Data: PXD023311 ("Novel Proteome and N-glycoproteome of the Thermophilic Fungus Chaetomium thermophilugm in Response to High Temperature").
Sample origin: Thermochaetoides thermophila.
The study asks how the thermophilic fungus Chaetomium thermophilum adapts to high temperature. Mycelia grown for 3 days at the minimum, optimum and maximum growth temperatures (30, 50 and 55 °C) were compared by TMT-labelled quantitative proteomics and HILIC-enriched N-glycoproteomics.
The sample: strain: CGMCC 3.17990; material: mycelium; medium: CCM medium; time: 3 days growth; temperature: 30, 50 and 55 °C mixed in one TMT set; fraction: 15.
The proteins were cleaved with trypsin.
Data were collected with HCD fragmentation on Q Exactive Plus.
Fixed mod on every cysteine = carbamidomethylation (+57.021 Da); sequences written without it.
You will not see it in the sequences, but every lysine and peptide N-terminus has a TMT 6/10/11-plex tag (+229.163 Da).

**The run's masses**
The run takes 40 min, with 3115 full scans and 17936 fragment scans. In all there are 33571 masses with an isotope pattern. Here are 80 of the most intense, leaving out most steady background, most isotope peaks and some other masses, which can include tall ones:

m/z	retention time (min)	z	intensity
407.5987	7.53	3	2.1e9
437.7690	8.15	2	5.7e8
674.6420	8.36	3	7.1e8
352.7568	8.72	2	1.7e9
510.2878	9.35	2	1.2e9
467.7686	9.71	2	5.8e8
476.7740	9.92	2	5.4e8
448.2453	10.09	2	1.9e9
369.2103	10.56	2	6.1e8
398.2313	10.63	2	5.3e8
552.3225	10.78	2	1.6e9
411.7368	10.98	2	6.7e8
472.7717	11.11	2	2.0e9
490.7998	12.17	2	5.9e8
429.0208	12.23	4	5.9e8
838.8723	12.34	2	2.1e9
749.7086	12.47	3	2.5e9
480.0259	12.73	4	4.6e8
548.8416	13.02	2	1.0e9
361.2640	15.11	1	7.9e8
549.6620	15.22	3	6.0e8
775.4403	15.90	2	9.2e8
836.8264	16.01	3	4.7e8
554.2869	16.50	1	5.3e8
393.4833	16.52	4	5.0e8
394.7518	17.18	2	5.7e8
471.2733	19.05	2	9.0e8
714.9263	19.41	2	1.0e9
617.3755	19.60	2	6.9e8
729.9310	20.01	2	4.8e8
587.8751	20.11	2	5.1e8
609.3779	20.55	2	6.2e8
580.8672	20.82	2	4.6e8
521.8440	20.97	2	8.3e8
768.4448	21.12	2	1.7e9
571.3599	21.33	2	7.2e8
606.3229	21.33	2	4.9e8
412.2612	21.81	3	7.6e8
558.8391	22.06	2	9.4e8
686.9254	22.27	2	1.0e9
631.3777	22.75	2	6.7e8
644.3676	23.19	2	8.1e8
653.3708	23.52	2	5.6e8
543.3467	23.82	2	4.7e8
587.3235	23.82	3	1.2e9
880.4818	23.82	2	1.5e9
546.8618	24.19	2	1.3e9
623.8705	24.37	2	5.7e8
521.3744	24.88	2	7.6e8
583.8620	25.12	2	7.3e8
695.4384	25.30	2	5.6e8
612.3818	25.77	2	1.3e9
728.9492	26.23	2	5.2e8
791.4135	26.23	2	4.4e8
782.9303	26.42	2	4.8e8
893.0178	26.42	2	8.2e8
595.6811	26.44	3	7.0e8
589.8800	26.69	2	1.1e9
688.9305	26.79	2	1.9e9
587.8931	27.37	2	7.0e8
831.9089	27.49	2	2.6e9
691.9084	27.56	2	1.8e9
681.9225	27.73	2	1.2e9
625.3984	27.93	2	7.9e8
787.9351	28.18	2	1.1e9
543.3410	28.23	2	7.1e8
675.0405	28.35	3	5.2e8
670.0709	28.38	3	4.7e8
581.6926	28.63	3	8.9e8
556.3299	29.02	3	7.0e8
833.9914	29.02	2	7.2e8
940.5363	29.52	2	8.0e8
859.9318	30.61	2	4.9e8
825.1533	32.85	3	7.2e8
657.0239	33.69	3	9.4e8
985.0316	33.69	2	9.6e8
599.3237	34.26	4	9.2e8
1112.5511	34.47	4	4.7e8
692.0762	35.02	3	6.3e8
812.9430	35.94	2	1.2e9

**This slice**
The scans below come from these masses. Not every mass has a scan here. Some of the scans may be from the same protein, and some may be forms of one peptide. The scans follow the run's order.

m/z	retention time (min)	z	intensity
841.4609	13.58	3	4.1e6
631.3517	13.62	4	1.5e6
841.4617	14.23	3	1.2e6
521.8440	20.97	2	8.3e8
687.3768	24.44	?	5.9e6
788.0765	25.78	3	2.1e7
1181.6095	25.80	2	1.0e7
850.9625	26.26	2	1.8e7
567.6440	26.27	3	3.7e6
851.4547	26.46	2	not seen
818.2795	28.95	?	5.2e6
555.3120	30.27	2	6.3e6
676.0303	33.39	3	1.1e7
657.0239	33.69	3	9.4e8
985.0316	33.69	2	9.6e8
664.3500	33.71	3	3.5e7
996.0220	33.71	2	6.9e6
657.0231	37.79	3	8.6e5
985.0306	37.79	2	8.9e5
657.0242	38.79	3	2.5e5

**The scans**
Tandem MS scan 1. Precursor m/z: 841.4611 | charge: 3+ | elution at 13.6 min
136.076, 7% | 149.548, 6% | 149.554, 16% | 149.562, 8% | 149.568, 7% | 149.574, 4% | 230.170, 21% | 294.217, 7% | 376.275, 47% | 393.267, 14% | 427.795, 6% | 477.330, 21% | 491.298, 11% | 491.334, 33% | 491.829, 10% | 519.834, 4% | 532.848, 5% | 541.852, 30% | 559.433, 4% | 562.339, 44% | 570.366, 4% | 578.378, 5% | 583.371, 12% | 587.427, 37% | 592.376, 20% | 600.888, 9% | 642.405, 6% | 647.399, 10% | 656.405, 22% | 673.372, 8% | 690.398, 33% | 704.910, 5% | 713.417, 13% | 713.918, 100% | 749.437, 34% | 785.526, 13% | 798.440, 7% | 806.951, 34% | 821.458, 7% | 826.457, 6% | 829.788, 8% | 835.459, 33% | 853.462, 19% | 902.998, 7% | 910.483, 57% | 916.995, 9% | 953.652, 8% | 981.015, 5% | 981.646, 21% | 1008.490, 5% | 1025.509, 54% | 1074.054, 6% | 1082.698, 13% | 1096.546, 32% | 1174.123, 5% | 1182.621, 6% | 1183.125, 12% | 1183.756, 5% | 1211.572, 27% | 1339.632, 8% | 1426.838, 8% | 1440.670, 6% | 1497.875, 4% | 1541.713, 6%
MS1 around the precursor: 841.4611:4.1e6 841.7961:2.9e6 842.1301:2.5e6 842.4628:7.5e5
Identified fragments:
y(1)	376.275
y(2)	491.298
y(3)	562.339
y(4)	690.398
y(5)	853.462
y(6)	910.483
y(7)	1025.509
y(8)	1096.546
y(9)	1211.572
y(10)	1339.632
y(11)	1440.670
y(12)	1541.713
b(1)	587.427
b(1)(2+)	294.217
b(3)	785.526
b(3)(2+)	393.267
b(5)	981.646
b(6)	1082.698
b(6)(2+)	541.852
b(7)(2+)	592.376
b(8)(2+)	656.405
b(9)	1426.838
b(9)(2+)	713.918
b(10)	1497.875
b(10)(2+)	749.437
b(11)(2+)	806.951
b(12)(2+)	835.459
b(13)(2+)	916.995
b(14)(2+)	981.015
b(16)(2+)	1074.054
y(4)-NH3	673.372
y(7)-NH3	1008.490
b(6)-H2O(2+)	532.848
b(7)-H2O(2+)	583.371
b(8)-H2O(2+)	647.399
b(9)-H2O(2+)	704.910
b(11)-NH3(2+)	798.440
b(12)-H2O(2+)	826.457
a(1)	559.433
a(5)	953.652
immonium Y	136.076
whole tag	230.170
Ranked matches:
1. KPTPVTTQDAN[Deamidated]GYQADK: 0.99
Protein: Putative Ap-1-like transcription factor (CTHT_0041340, G0SA83, Chaetomium thermophilum)

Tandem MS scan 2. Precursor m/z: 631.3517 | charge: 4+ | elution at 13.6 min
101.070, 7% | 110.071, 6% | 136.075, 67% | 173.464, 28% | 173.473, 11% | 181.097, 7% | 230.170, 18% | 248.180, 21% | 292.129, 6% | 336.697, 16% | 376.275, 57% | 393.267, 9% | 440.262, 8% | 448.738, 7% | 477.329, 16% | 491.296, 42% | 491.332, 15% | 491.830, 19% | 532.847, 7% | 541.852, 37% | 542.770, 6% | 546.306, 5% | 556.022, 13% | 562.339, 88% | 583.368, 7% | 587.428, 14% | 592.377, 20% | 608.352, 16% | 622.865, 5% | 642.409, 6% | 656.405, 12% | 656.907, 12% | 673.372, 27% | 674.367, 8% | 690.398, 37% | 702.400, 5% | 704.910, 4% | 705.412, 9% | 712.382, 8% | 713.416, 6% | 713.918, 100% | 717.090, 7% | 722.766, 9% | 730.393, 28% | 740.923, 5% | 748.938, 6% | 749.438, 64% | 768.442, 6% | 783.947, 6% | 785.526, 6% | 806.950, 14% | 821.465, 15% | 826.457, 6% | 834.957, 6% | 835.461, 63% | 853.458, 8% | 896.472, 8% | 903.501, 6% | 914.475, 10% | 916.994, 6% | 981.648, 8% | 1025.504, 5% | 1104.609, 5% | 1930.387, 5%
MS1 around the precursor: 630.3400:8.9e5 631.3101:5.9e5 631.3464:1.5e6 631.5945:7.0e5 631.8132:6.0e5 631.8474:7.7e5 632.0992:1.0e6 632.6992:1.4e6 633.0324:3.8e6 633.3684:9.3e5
The same neutral mass as scan 1, at another charge and at about the same time. Recurring here: scan 1's b(11)(2+), b(12)(2+), b(13)(2+), y(1), y(3), y(4), y(5) and y(7).
Identified fragments:
y(1)	376.275
y(3)	562.339
y(4)	690.398
y(5)	853.458
y(7)	1025.504
b(1)	587.428
b(3)	785.526
b(3)(2+)	393.267
b(5)	981.648
b(5)(2+)	491.332
b(6)(2+)	541.852
b(7)(2+)	592.377
b(8)(2+)	656.405
b(9)(2+)	713.918
b(10)(2+)	749.438
b(11)(2+)	806.950
b(12)(2+)	835.461
b(13)(2+)	916.994
y(4)-NH3	673.372
y(4)-H2O(2+)	336.697
b(6)-H2O(2+)	532.847
b(7)-H2O(2+)	583.368
b(9)-H2O(2+)	704.910
b(10)-NH3(2+)	740.923
b(12)-H2O(2+)	826.457
internal YQ	292.129
immonium Q	101.070
immonium Y	136.075
whole tag	230.170
b(8)(2+) M+1	656.907
Ranked matches:
1. KPTPVTTQDAN[Deamidated]GYQADK: 0.90
Protein: Putative Ap-1-like transcription factor (CTHT_0041340, G0SA83, Chaetomium thermophilum)

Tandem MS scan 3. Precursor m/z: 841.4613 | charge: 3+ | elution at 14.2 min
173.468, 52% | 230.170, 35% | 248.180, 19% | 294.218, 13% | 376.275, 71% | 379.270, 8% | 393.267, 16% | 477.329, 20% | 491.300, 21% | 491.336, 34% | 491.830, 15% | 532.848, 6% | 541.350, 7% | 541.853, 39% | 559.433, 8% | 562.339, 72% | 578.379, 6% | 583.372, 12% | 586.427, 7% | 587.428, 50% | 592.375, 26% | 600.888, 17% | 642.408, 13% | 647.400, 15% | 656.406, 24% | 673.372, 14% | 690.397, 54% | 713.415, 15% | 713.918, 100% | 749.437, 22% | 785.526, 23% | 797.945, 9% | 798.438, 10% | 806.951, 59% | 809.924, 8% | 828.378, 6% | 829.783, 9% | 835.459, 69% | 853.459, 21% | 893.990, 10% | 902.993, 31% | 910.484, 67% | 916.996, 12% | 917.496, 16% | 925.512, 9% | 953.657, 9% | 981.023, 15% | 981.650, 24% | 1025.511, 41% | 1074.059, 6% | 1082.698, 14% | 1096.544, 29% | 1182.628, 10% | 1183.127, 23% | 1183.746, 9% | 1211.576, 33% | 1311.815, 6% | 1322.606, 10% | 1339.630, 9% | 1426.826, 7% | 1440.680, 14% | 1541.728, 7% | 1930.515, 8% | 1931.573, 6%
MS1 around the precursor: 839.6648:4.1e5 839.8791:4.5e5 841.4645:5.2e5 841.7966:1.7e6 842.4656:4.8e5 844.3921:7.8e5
The same precursor as scan 1. Recurring here: scan 1's y(5), y(6), y(7), y(8), y(9), y(10), y(11) and y(12).
Identified fragments:
y(1)	376.275
y(2)	491.300
y(3)	562.339
y(4)	690.397
y(5)	853.459
y(6)	910.484
y(7)	1025.511
y(8)	1096.544
y(9)	1211.576
y(10)	1339.630
y(11)	1440.680
y(12)	1541.728
b(1)	587.428
b(1)(2+)	294.218
b(3)	785.526
b(3)(2+)	393.267
b(5)	981.650
b(6)	1082.698
b(6)(2+)	541.853
b(7)	1183.746
b(7)(2+)	592.375
b(8)	1311.815
b(8)(2+)	656.406
b(9)	1426.826
b(9)(2+)	713.918
b(10)(2+)	749.437
b(11)(2+)	806.951
b(12)(2+)	835.459
b(13)(2+)	916.996
b(14)(2+)	981.023
b(16)(2+)	1074.059
y(4)-NH3	673.372
y(10)-NH3	1322.606
b(6)-H2O(2+)	532.848
b(7)-H2O(2+)	583.372
b(8)-H2O(2+)	647.400
b(11)-H2O(2+)	797.945
b(11)-NH3(2+)	798.438
a(1)	559.433
a(5)	953.657
whole tag	230.170
b(13)(2+) M+1	917.496
Ranked matches:
1. KPTPVTTQDAN[Deamidated]GYQADK: 0.99
Protein: Putative Ap-1-like transcription factor (CTHT_0041340, G0SA83, Chaetomium thermophilum)

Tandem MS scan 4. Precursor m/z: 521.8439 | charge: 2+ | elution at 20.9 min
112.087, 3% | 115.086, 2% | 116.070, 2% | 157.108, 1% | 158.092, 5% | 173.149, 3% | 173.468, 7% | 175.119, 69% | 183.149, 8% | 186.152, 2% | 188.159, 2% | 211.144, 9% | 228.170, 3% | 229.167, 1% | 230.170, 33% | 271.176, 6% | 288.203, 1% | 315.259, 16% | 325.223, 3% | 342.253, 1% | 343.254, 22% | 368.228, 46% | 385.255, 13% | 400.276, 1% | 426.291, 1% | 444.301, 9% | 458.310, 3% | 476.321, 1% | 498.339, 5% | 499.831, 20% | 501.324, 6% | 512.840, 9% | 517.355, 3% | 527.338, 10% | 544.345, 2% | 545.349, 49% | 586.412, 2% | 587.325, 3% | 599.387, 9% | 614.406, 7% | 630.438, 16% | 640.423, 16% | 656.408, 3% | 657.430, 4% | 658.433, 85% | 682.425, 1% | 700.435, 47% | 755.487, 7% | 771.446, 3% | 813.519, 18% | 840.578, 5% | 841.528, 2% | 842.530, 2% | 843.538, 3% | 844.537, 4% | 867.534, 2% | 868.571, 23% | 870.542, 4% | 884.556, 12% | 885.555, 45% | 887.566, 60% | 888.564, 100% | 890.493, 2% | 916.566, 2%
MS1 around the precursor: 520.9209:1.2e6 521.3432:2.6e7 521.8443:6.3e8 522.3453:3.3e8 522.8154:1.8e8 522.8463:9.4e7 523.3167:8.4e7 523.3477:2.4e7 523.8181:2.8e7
Identified fragments:
y(1)	175.119
y(2)	288.203
y(3)	385.255
y(4)	498.339
y(5)	599.387
y(6)	700.435
b(1)	343.254
b(2)	444.301
b(3)	545.349
b(4)	658.433
b(5)	755.487
b(6)	868.571
y(1)-H2O	157.108
y(1)-NH3	158.092
y(2)-NH3	271.176
y(3)-NH3	368.228
y(6)-H2O	682.425
b(2)-H2O	426.291
b(3)-H2O	527.338
b(4)-H2O	640.423
a(1)	315.259
a(3)	517.355
a(4)	630.438
a(6)	840.578
precursor-H2O(2+)	512.840
internal IP-CO	183.149
internal IP	211.144
immonium R-NH3	112.087
whole tag	230.170
Ranked matches:
1. ITTIPLR: 0.99
Protein: Aspartic-type endopeptidase-like protein (CTHT_0016370, G0S288, Chaetomium thermophilum)

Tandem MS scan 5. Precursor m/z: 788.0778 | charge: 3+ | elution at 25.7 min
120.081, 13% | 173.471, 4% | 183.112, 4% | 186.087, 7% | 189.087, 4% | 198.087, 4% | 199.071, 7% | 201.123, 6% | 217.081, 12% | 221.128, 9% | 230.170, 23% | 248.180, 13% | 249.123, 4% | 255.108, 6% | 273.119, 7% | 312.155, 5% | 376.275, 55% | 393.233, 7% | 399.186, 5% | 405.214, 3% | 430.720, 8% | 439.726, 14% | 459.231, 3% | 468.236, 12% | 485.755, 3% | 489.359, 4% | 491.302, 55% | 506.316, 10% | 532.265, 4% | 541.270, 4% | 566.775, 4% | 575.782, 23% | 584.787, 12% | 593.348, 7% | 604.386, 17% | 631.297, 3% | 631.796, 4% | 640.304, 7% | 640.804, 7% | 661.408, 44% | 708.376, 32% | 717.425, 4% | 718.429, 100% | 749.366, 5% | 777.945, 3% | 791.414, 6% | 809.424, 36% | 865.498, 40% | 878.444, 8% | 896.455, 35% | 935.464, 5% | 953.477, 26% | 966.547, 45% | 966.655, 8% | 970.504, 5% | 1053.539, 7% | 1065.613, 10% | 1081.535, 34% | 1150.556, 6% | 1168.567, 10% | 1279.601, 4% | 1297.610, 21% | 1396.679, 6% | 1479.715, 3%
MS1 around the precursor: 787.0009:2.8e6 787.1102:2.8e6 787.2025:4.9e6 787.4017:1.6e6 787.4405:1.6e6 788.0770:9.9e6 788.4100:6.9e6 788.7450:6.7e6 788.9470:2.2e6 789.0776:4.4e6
Identified fragments:
y(1)	376.275
y(2)	491.302
y(3)	604.386
y(4)	661.408
y(5)	718.429
y(6)	865.498
y(7)	966.547
y(8)	1065.613
b(1)	393.233
b(2)	506.316
b(3)	593.348
b(4)	708.376
b(5)	809.424
b(6)	896.455
b(7)	953.477
b(8)	1081.535
b(9)	1168.567
b(10)	1297.610
b(11)	1396.679
b(5)-H2O	791.414
b(6)-H2O	878.444
b(7)-H2O	935.464
b(9)-H2O	1150.556
b(10)-H2O	1279.601
b(12)-H2O	1479.715
a(8)	1053.539
internal LS-H2O	183.112
internal GQ	186.087
internal TS	189.087
internal DT-H2O	199.071
internal LS	201.123
internal DT	217.081
internal TF-CO	221.128
internal TF	249.123
internal SGQ-H2O	255.108
internal SGQ	273.119
internal VTFG	405.214
immonium F	120.081
whole tag	230.170
Ranked matches:
1. YLSDTSGQSEVTFGGIDK: 0.99
Protein: Aspartic-type endopeptidase-like protein (CTHT_0016370, G0S288, Chaetomium thermophilum)

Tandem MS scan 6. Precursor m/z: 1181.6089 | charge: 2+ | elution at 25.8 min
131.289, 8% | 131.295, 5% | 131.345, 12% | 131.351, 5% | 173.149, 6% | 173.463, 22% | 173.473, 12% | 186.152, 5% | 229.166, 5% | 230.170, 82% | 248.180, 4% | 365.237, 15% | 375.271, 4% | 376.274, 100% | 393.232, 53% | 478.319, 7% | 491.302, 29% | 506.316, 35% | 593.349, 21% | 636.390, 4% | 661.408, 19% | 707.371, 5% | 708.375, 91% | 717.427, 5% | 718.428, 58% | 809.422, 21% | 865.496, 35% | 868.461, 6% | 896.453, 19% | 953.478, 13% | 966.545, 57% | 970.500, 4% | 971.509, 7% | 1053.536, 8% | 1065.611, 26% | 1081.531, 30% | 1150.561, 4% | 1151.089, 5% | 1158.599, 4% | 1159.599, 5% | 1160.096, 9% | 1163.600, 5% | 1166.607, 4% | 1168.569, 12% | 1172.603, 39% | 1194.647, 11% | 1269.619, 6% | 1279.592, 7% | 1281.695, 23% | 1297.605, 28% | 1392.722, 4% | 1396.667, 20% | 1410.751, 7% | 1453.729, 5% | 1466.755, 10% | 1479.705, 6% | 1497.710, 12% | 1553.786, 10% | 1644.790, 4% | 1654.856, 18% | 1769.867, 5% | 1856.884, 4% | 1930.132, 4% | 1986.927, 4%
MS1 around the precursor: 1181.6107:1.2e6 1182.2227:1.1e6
Same neutral mass as scan 5, at another charge and at about the same time. Shared peaks include scan 5's b(11), y(1), y(2), y(4), y(5), y(6), y(7) and y(8).
Identified fragments:
y(1)	376.274
y(2)	491.302
y(4)	661.408
y(5)	718.428
y(6)	865.496
y(7)	966.545
y(8)	1065.611
y(9)	1194.647
y(10)	1281.695
y(12)	1466.755
y(13)	1553.786
y(14)	1654.856
y(15)	1769.867
y(16)	1856.884
b(1)	393.232
b(2)	506.316
b(3)	593.349
b(4)	708.375
b(5)	809.422
b(6)	896.453
b(7)	953.478
b(8)	1081.531
b(9)	1168.569
b(10)	1297.605
b(11)	1396.667
b(12)	1497.710
b(13)	1644.790
b(17)	1986.927
y(11)-NH3	1392.722
b(9)-H2O	1150.561
b(10)-H2O	1279.592
b(12)-H2O	1479.705
a(1)	365.237
a(2)	478.319
a(6)	868.461
a(8)	1053.536
a(10)	1269.619
precursor-H2O(2+)	1172.603
whole tag	230.170
Ranked matches:
1. YLSDTSGQSEVTFGGIDK: 0.99
Protein: Aspartic-type endopeptidase-like protein (CTHT_0016370, G0S288, Chaetomium thermophilum)

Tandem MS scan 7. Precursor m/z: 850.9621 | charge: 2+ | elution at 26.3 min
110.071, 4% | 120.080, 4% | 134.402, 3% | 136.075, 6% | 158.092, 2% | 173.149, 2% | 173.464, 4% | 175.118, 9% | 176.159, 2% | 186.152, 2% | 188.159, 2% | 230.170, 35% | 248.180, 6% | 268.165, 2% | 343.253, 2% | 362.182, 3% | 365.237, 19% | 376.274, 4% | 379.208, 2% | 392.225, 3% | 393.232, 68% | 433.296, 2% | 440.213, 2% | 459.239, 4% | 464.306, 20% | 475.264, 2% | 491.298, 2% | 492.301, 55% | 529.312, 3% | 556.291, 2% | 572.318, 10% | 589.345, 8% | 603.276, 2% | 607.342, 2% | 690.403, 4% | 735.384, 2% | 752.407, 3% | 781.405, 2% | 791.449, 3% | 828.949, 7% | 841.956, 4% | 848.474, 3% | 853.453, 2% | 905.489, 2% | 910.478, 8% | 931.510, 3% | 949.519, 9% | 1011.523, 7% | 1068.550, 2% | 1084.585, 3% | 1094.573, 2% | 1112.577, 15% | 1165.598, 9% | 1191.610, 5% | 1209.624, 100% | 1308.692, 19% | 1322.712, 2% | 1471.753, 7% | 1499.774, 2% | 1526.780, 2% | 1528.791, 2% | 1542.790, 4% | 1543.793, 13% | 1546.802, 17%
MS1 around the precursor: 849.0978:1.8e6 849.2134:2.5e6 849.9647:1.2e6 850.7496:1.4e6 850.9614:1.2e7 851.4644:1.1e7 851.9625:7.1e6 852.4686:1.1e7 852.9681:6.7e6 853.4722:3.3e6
Identified fragments:
y(1)	175.118
y(3)	379.208
y(6)	752.407
y(7)	853.453
y(8)	910.478
y(9)	1011.523
y(12)	1308.692
b(1)	393.232
b(2)	492.301
b(3)	589.345
b(4)	690.403
b(5)	791.449
b(6)	848.474
b(7)	949.519
b(8)	1112.577
b(9)	1209.624
b(10)	1322.712
y(1)-NH3	158.092
y(3)-NH3	362.182
y(4)-NH3	475.264
y(5)-NH3	572.318
y(6)-NH3	735.384
b(7)-H2O	931.510
b(8)-H2O	1094.573
b(9)-H2O	1191.610
a(1)	365.237
a(2)	464.306
a(8)	1084.585
precursor-H2O(2+)	841.956
internal PLG	268.165
immonium F	120.080
immonium Y	136.075
whole tag	230.170
Ranked matches:
1. YVPTTGTYPLGFR: 0.99
Protein: Arginine biosynthesis bifunctional protein ArgJ, mitochondrial (CTHT_0066530, G0SGJ3, Chaetomium thermophilum)

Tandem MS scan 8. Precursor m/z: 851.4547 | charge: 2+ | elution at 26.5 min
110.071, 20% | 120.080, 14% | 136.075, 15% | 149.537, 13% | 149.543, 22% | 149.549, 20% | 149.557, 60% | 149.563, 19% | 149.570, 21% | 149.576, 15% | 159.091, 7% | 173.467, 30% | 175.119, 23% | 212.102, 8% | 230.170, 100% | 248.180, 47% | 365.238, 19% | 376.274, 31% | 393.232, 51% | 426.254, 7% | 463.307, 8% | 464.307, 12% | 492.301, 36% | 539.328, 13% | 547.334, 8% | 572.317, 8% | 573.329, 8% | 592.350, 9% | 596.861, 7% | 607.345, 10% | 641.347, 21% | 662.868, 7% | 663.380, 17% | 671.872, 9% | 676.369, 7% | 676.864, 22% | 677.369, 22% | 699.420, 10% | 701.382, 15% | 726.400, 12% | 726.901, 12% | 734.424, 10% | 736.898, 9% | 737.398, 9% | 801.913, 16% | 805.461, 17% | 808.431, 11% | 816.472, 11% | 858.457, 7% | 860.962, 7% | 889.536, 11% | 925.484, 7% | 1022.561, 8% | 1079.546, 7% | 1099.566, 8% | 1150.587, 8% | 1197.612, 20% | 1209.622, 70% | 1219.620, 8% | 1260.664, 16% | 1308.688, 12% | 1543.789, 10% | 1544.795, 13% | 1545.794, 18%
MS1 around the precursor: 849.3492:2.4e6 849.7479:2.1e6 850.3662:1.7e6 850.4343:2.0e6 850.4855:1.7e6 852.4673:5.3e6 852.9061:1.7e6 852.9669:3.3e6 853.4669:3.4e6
Identified fragments:
y(1)	175.119
y(12)	1308.688
b(1)	393.232
b(2)	492.301
b(9)	1209.622
y(5)-NH3	572.317
a(1)	365.238
a(2)	464.307
immonium F	120.080
immonium Y	136.075
whole tag	230.170
Ranked matches:
1. YVPTTGTYPLGFR as its M+1 isotope: 0.25
Protein: Arginine biosynthesis bifunctional protein ArgJ, mitochondrial (CTHT_0066530, G0SGJ3, Chaetomium thermophilum), if the peptide is right

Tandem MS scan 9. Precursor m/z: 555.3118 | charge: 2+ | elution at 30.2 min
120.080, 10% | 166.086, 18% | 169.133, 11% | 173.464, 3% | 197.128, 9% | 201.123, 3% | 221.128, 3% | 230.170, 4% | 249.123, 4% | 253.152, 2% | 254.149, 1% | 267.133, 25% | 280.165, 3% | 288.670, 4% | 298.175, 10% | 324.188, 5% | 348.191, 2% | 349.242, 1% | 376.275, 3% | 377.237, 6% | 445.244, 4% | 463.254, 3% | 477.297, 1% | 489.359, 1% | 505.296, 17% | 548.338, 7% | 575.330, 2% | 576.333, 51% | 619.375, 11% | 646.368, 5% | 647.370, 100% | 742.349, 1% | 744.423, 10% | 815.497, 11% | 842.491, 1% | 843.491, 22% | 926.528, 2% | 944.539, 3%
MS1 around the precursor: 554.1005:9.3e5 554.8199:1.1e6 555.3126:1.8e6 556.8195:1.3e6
Identified fragments:
y(1)	166.086
y(2)	267.133
y(4)	463.254
b(1)	377.237
b(2)	505.296
b(3)	576.333
b(4)	647.370
b(5)	744.423
b(6)	843.491
b(7)	944.539
y(2)-H2O	249.123
y(3)-H2O	348.191
y(4)-H2O	445.244
b(7)-H2O	926.528
a(1)	349.242
a(2)	477.297
a(3)	548.338
a(4)	619.375
a(6)	815.497
internal PV-CO	169.133
internal PV	197.128
internal VT	201.123
internal PVT-H2O	280.165
internal PVT	298.175
immonium F	120.080
whole tag	230.170
Ranked matches:
1. FQAAPVTF: 0.99
Protein: Arginine biosynthesis bifunctional protein ArgJ, mitochondrial (CTHT_0066530, G0SGJ3, Chaetomium thermophilum)

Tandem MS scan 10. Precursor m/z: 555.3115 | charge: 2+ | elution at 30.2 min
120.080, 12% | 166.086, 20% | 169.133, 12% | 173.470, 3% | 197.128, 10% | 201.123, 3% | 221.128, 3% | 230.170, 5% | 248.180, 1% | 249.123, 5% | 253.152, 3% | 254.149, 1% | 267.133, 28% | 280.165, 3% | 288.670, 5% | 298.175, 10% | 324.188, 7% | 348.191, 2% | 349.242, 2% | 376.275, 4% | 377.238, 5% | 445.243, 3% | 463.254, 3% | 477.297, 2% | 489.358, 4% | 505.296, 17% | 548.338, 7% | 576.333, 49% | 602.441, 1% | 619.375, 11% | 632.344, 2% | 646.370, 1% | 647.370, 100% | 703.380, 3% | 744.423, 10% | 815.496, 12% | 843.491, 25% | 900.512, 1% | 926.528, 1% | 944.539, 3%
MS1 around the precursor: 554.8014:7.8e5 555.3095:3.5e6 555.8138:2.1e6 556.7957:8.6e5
The same precursor as scan 9 and at about the same time. Shared peaks include that scan's b(3), b(4), b(5), b(6), b(7), y(1), y(2) and y(4).
Identified fragments:
y(1)	166.086
y(2)	267.133
y(4)	463.254
b(1)	377.238
b(2)	505.296
b(3)	576.333
b(4)	647.370
b(5)	744.423
b(6)	843.491
b(7)	944.539
y(2)-H2O	249.123
y(3)-H2O	348.191
y(4)-H2O	445.243
b(7)-H2O	926.528
a(1)	349.242
a(2)	477.297
a(3)	548.338
a(4)	619.375
a(6)	815.496
internal PV-CO	169.133
internal PV	197.128
internal VT	201.123
internal PVT-H2O	280.165
internal PVT	298.175
immonium F	120.080
whole tag	230.170
Ranked matches:
1. FQAAPVTF: 0.99
Protein: Arginine biosynthesis bifunctional protein ArgJ, mitochondrial (CTHT_0066530, G0SGJ3, Chaetomium thermophilum)

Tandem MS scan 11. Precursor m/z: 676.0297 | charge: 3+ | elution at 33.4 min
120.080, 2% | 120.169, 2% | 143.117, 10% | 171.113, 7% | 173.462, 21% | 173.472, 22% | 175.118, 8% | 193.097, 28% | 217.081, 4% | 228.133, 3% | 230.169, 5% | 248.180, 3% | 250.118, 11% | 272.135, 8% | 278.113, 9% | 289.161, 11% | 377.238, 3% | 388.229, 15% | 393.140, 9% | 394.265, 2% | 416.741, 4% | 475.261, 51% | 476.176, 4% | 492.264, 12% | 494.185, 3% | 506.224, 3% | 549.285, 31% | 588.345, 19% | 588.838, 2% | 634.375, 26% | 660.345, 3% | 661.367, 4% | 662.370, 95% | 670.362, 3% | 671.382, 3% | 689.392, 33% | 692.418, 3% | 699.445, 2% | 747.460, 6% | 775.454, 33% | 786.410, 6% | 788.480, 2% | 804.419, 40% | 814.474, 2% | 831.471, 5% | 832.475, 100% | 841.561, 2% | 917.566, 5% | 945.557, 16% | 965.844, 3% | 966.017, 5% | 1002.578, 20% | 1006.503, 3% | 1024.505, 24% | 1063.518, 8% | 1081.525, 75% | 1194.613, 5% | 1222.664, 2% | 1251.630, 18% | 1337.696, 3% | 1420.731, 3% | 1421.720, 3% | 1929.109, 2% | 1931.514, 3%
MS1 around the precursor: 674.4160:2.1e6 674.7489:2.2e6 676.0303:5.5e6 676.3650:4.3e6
Identified fragments: none
Ranked matches: none found

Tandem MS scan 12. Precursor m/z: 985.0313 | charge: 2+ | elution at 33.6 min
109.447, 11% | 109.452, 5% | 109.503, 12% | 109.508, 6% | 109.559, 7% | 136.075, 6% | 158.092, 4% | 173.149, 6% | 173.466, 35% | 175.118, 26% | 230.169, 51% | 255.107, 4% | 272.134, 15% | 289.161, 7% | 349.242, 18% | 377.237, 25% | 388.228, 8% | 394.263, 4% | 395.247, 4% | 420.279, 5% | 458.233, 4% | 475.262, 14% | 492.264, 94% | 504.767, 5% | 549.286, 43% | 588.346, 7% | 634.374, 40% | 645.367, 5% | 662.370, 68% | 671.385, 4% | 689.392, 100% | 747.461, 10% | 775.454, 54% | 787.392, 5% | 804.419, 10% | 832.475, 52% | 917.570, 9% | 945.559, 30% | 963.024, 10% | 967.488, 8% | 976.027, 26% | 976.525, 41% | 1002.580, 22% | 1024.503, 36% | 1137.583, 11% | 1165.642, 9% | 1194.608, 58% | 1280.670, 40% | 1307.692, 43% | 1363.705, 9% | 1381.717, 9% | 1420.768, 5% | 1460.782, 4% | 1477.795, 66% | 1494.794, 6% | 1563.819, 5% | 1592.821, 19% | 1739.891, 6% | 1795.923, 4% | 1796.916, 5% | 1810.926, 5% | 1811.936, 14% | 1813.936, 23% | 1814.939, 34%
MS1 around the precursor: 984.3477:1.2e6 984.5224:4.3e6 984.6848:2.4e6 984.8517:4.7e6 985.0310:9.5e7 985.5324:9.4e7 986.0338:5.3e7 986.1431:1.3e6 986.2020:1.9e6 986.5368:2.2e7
Identified fragments:
y(1)	175.118
y(2)	289.161
y(3)	388.228
y(4)	475.262
y(5)	588.346
y(6)	689.392
y(7)	804.419
y(8)	967.488
y(9)	1024.503
y(10)	1137.583
y(11)	1194.608
y(12)	1307.692
y(13)	1420.768
y(14)	1477.795
y(15)	1592.821
b(1)	377.237
b(2)	492.264
b(3)	549.286
b(4)	662.370
b(5)	775.454
b(6)	832.475
b(7)	945.559
b(8)	1002.580
b(9)	1165.642
b(10)	1280.670
b(11)	1381.717
b(12)	1494.794
y(1)-NH3	158.092
y(2)-NH3	272.134
y(4)-NH3	458.233
y(6)-H2O	671.385
y(7)-NH3	787.392
y(14)-NH3	1460.782
b(11)-H2O	1363.705
b(13)-H2O	1563.819
a(1)	349.242
a(4)	634.374
a(5)	747.461
a(7)	917.570
precursor-H2O(2+)	976.027
precursor-NH3(2+)	976.525
immonium Y	136.075
whole tag	230.169
Ranked matches:
1. FDGILGLGYDTISVNR: 0.99
Protein: Aspartic-type endopeptidase-like protein (CTHT_0016370, G0S288, Chaetomium thermophilum)

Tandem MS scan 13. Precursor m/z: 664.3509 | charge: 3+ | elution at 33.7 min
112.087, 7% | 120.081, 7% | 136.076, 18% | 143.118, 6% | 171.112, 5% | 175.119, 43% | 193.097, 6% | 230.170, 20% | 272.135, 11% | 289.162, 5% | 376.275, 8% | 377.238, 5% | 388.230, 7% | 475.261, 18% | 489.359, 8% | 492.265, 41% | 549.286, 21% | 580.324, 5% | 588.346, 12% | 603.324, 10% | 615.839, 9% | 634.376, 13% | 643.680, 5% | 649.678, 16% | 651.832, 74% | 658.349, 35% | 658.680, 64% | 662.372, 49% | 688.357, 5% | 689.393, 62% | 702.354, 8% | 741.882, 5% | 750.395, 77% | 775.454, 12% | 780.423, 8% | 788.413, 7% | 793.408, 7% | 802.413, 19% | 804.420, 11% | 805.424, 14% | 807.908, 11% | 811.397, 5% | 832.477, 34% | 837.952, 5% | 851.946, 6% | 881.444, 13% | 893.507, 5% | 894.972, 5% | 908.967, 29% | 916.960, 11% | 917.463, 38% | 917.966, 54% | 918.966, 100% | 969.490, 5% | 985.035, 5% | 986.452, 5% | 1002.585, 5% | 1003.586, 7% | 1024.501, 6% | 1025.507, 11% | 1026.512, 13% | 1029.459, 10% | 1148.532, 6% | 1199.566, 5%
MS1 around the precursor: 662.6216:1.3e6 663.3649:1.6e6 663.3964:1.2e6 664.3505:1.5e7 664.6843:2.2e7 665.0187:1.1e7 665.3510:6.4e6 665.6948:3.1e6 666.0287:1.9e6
Relative to scan 12, this peptide measures about 21.98 Da heavier. Recurring here: scan 12's b(6), b(8), y(1), y(2), y(3), y(4), y(5) and y(6).
Identified fragments:
y(1)	175.119
y(2)	289.162
y(3)	388.230
y(4)	475.261
y(5)	588.346
y(6)	689.393
y(14)(2+)	750.395
y(15)(2+)	807.908
b(1)	377.238
b(2)	492.265
b(3)	549.286
b(4)	662.372
b(5)	775.454
b(6)	832.477
b(8)	1002.585
y(2)-NH3	272.135
y(9)-NH3	1029.459
y(11)-NH3	1199.566
y(14)-NH3(2+)	741.882
a(4)	634.376
precursor-H2O(3+)	658.349
precursor-NH3(3+)	658.680
internal GI-CO	143.118
internal GI	171.112
immonium R-NH3	112.087
immonium F	120.081
immonium Y	136.076
whole tag	230.170
Ranked matches:
1. FDGILGLGYDTISVNR plus a sodium ion in place of a proton (+21.982 Da), site not determined: 0.90
Protein: Aspartic-type endopeptidase-like protein (CTHT_0016370, G0S288, Chaetomium thermophilum)

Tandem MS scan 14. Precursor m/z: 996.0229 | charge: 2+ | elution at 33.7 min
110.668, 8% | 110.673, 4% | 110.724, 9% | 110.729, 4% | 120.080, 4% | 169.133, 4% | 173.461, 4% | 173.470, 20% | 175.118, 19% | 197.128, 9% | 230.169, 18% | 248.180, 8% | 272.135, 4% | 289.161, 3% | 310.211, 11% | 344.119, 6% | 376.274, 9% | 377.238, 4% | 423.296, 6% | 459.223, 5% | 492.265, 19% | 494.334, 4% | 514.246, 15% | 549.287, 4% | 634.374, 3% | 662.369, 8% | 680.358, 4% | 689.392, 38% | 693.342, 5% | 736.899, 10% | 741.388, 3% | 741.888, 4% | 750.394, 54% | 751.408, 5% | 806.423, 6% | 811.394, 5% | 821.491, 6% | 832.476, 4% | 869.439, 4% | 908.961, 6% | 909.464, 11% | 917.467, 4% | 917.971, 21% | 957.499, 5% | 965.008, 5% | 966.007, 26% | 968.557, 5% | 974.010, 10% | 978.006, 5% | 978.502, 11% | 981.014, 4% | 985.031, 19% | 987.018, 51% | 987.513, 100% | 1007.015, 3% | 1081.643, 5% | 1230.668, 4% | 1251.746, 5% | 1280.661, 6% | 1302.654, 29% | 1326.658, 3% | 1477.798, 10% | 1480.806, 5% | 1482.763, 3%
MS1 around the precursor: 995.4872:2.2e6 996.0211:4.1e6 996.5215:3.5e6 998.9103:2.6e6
Same neutral mass as scan 13, in a different charge state and at about the same time. Recurring here: scan 13's b(2), b(3), b(4), b(6), y(1), y(2), y(6) and y(14)(2+).
Identified fragments:
y(1)	175.118
y(2)	289.161
y(6)	689.392
y(14)(2+)	750.394
b(1)	377.238
b(2)	492.265
b(3)	549.287
b(4)	662.369
b(6)	832.476
b(10)	1302.654
y(2)-NH3	272.135
y(14)-NH3	1482.763
y(14)-H2O(2+)	741.388
a(4)	634.374
precursor-H2O(2+)	987.018
precursor-NH3(2+)	987.513
immonium F	120.080
whole tag	230.169
y(14)-H2O(2+) M+1	741.888
Ranked matches:
1. FDGILGLGYDTISVNR, carrying a sodium ion in place of a proton (+21.982 Da) at an undetermined site: 0.90
Protein: Aspartic-type endopeptidase-like protein (CTHT_0016370, G0S288, Chaetomium thermophilum)

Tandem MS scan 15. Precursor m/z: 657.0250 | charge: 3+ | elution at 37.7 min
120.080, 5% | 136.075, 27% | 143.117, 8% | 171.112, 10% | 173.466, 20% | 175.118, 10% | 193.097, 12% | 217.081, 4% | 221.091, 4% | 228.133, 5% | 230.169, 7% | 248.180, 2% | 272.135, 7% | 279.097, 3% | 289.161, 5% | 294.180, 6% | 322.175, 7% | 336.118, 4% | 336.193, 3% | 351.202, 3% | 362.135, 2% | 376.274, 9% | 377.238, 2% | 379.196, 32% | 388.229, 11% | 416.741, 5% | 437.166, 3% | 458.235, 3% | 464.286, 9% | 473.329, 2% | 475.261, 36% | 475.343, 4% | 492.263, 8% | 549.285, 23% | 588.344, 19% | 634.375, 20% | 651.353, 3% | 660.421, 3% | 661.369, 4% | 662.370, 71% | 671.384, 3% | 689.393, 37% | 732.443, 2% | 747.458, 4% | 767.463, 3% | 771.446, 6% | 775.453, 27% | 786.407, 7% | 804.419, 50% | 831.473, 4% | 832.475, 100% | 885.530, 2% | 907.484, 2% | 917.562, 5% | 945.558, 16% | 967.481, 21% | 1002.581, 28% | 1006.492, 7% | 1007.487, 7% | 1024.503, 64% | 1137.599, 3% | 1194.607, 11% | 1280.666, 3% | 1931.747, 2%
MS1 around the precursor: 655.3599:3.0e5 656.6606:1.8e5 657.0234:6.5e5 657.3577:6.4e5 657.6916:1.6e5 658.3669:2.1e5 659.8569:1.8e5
Same neutral mass as scan 12, at another charge, but 4 min later. Recurring here: scan 12's y(3), y(4), y(5), y(6), y(7), y(8), y(9) and y(11).
Identified fragments:
y(1)	175.118
y(2)	289.161
y(3)	388.229
y(4)	475.261
y(5)	588.344
y(6)	689.393
y(7)	804.419
y(8)	967.481
y(9)	1024.503
y(11)	1194.607
b(1)	377.238
b(2)	492.263
b(3)	549.285
b(4)	662.370
b(5)	775.453
b(6)	832.475
b(7)	945.558
b(8)	1002.581
b(10)	1280.666
y(2)-NH3	272.135
y(4)-NH3	458.235
y(6)-H2O	671.384
y(6)-H2O(2+)	336.193
y(7)-H2O	786.407
y(9)-H2O	1006.492
a(4)	634.375
a(5)	747.458
a(7)	917.562
precursor-NH3(3+)	651.353
internal GI-CO	143.117
internal GI	171.112
internal GY-CO	193.097
internal DT	217.081
internal GY	221.091
internal GLG	228.133
internal YD	279.097
internal GYD	336.118
internal GYDT	437.166
immonium F	120.080
immonium Y	136.075
whole tag	230.169
y(9)-H2O M+1	1007.487
Ranked matches:
1. FDGILGLGYDTISVNR: 0.99
Protein: Aspartic-type endopeptidase-like protein (CTHT_0016370, G0S288, Chaetomium thermophilum)

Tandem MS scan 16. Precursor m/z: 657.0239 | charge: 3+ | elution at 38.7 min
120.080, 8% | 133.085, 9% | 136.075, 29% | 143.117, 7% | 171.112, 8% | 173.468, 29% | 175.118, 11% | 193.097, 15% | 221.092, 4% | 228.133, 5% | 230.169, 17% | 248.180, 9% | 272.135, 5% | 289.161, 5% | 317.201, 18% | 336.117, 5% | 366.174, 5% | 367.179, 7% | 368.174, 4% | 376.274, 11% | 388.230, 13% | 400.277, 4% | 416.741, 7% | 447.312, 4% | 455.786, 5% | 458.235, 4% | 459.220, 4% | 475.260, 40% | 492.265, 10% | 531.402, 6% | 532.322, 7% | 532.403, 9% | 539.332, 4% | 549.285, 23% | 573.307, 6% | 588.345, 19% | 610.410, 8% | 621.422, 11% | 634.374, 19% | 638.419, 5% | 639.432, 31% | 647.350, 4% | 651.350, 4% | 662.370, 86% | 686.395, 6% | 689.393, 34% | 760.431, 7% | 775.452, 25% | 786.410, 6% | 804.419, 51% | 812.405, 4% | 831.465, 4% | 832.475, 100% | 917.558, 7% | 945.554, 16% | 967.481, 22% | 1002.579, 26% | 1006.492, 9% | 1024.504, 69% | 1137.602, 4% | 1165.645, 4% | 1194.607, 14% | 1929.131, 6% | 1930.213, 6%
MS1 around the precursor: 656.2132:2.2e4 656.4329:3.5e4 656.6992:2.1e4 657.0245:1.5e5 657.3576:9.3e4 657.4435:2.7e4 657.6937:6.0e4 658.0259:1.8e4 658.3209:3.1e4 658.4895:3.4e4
Same neutral mass as scan 12, in a different charge state, but 5 min later. Recurring here: that scan's y(3), y(4), y(5), y(6), y(7), y(8), y(9) and y(11).
Identified fragments:
y(1)	175.118
y(2)	289.161
y(3)	388.230
y(4)	475.260
y(5)	588.345
y(6)	689.393
y(7)	804.419
y(8)	967.481
y(9)	1024.504
y(11)	1194.607
b(2)	492.265
b(3)	549.285
b(4)	662.370
b(5)	775.452
b(6)	832.475
b(7)	945.554
b(8)	1002.579
b(9)	1165.645
y(2)-NH3	272.135
y(4)-NH3	458.235
y(7)-H2O	786.410
y(9)-H2O	1006.492
a(4)	634.374
a(7)	917.558
precursor-NH3(3+)	651.350
internal GI-CO	143.117
internal GI	171.112
internal GY-CO	193.097
internal GY	221.092
internal GLG	228.133
internal GYD	336.117
immonium F	120.080
immonium Y	136.075
whole tag	230.169
Ranked matches:
1. FDGILGLGYDTISVNR: 0.99
Protein: Aspartic-type endopeptidase-like protein (CTHT_0016370, G0S288, Chaetomium thermophilum)

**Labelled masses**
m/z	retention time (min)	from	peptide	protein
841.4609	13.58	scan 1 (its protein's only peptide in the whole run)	KPTPVTTQDAN[Deamidated]GYQADK	Putative Ap-1-like transcription factor (G0SA83) (rests on one peptide)
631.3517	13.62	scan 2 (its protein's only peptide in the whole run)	KPTPVTTQDAN[Deamidated]GYQADK	Putative Ap-1-like transcription factor (G0SA83) (rests on one peptide)
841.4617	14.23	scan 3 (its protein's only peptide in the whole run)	KPTPVTTQDAN[Deamidated]GYQADK	Putative Ap-1-like transcription factor (G0SA83) (rests on one peptide)
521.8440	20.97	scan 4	ITTIPLR	Aspartic-type endopeptidase-like protein (G0S288)
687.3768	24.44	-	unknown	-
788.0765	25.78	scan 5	YLSDTSGQSEVTFGGIDK	Aspartic-type endopeptidase-like protein (G0S288)
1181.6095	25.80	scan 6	YLSDTSGQSEVTFGGIDK	Aspartic-type endopeptidase-like protein (G0S288)
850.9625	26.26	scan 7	YVPTTGTYPLGFR	Arginine biosynthesis bifunctional protein ArgJ, mitochondrial (G0SGJ3)
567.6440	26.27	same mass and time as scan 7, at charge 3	YVPTTGTYPLGFR	Arginine biosynthesis bifunctional protein ArgJ, mitochondrial (G0SGJ3)
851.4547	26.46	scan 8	YVPTTGTYPLGFR as its M+1 isotope (only a guess)	Arginine biosynthesis bifunctional protein ArgJ, mitochondrial (G0SGJ3), if the peptide is right
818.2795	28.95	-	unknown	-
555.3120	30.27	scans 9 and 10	FQAAPVTF	Arginine biosynthesis bifunctional protein ArgJ, mitochondrial (G0SGJ3)
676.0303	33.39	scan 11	unknown	-
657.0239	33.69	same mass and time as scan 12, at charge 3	FDGILGLGYDTISVNR	Aspartic-type endopeptidase-like protein (G0S288)
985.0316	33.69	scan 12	FDGILGLGYDTISVNR	Aspartic-type endopeptidase-like protein (G0S288)
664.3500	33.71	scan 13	FDGILGLGYDTISVNR plus a sodium ion in place of a proton (+21.982 Da), site not determined	Aspartic-type endopeptidase-like protein (G0S288)
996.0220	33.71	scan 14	FDGILGLGYDTISVNR + a sodium ion in place of a proton (+21.982 Da) (site open)	Aspartic-type endopeptidase-like protein (G0S288)
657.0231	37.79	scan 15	FDGILGLGYDTISVNR	Aspartic-type endopeptidase-like protein (G0S288)
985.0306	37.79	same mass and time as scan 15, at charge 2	FDGILGLGYDTISVNR	Aspartic-type endopeptidase-like protein (G0S288)
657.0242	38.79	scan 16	FDGILGLGYDTISVNR	Aspartic-type endopeptidase-like protein (G0S288)

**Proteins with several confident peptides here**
- Scans 4, 5, 6, 12, 13, 14, 15 and 16: 3 peptides of Aspartic-type endopeptidase-like protein (CTHT_0016370, G0S288, Chaetomium thermophilum). These scans cover residues 189-204, 226-243 and 250-256 of its 396 residues.
- Scans 7, 9 and 10: 2 peptides of Arginine biosynthesis bifunctional protein ArgJ, mitochondrial (CTHT_0066530, G0SGJ3, Chaetomium thermophilum). These scans cover residues 66-78 and 116-123 of its 803 residues. Scan 8 may belong here too.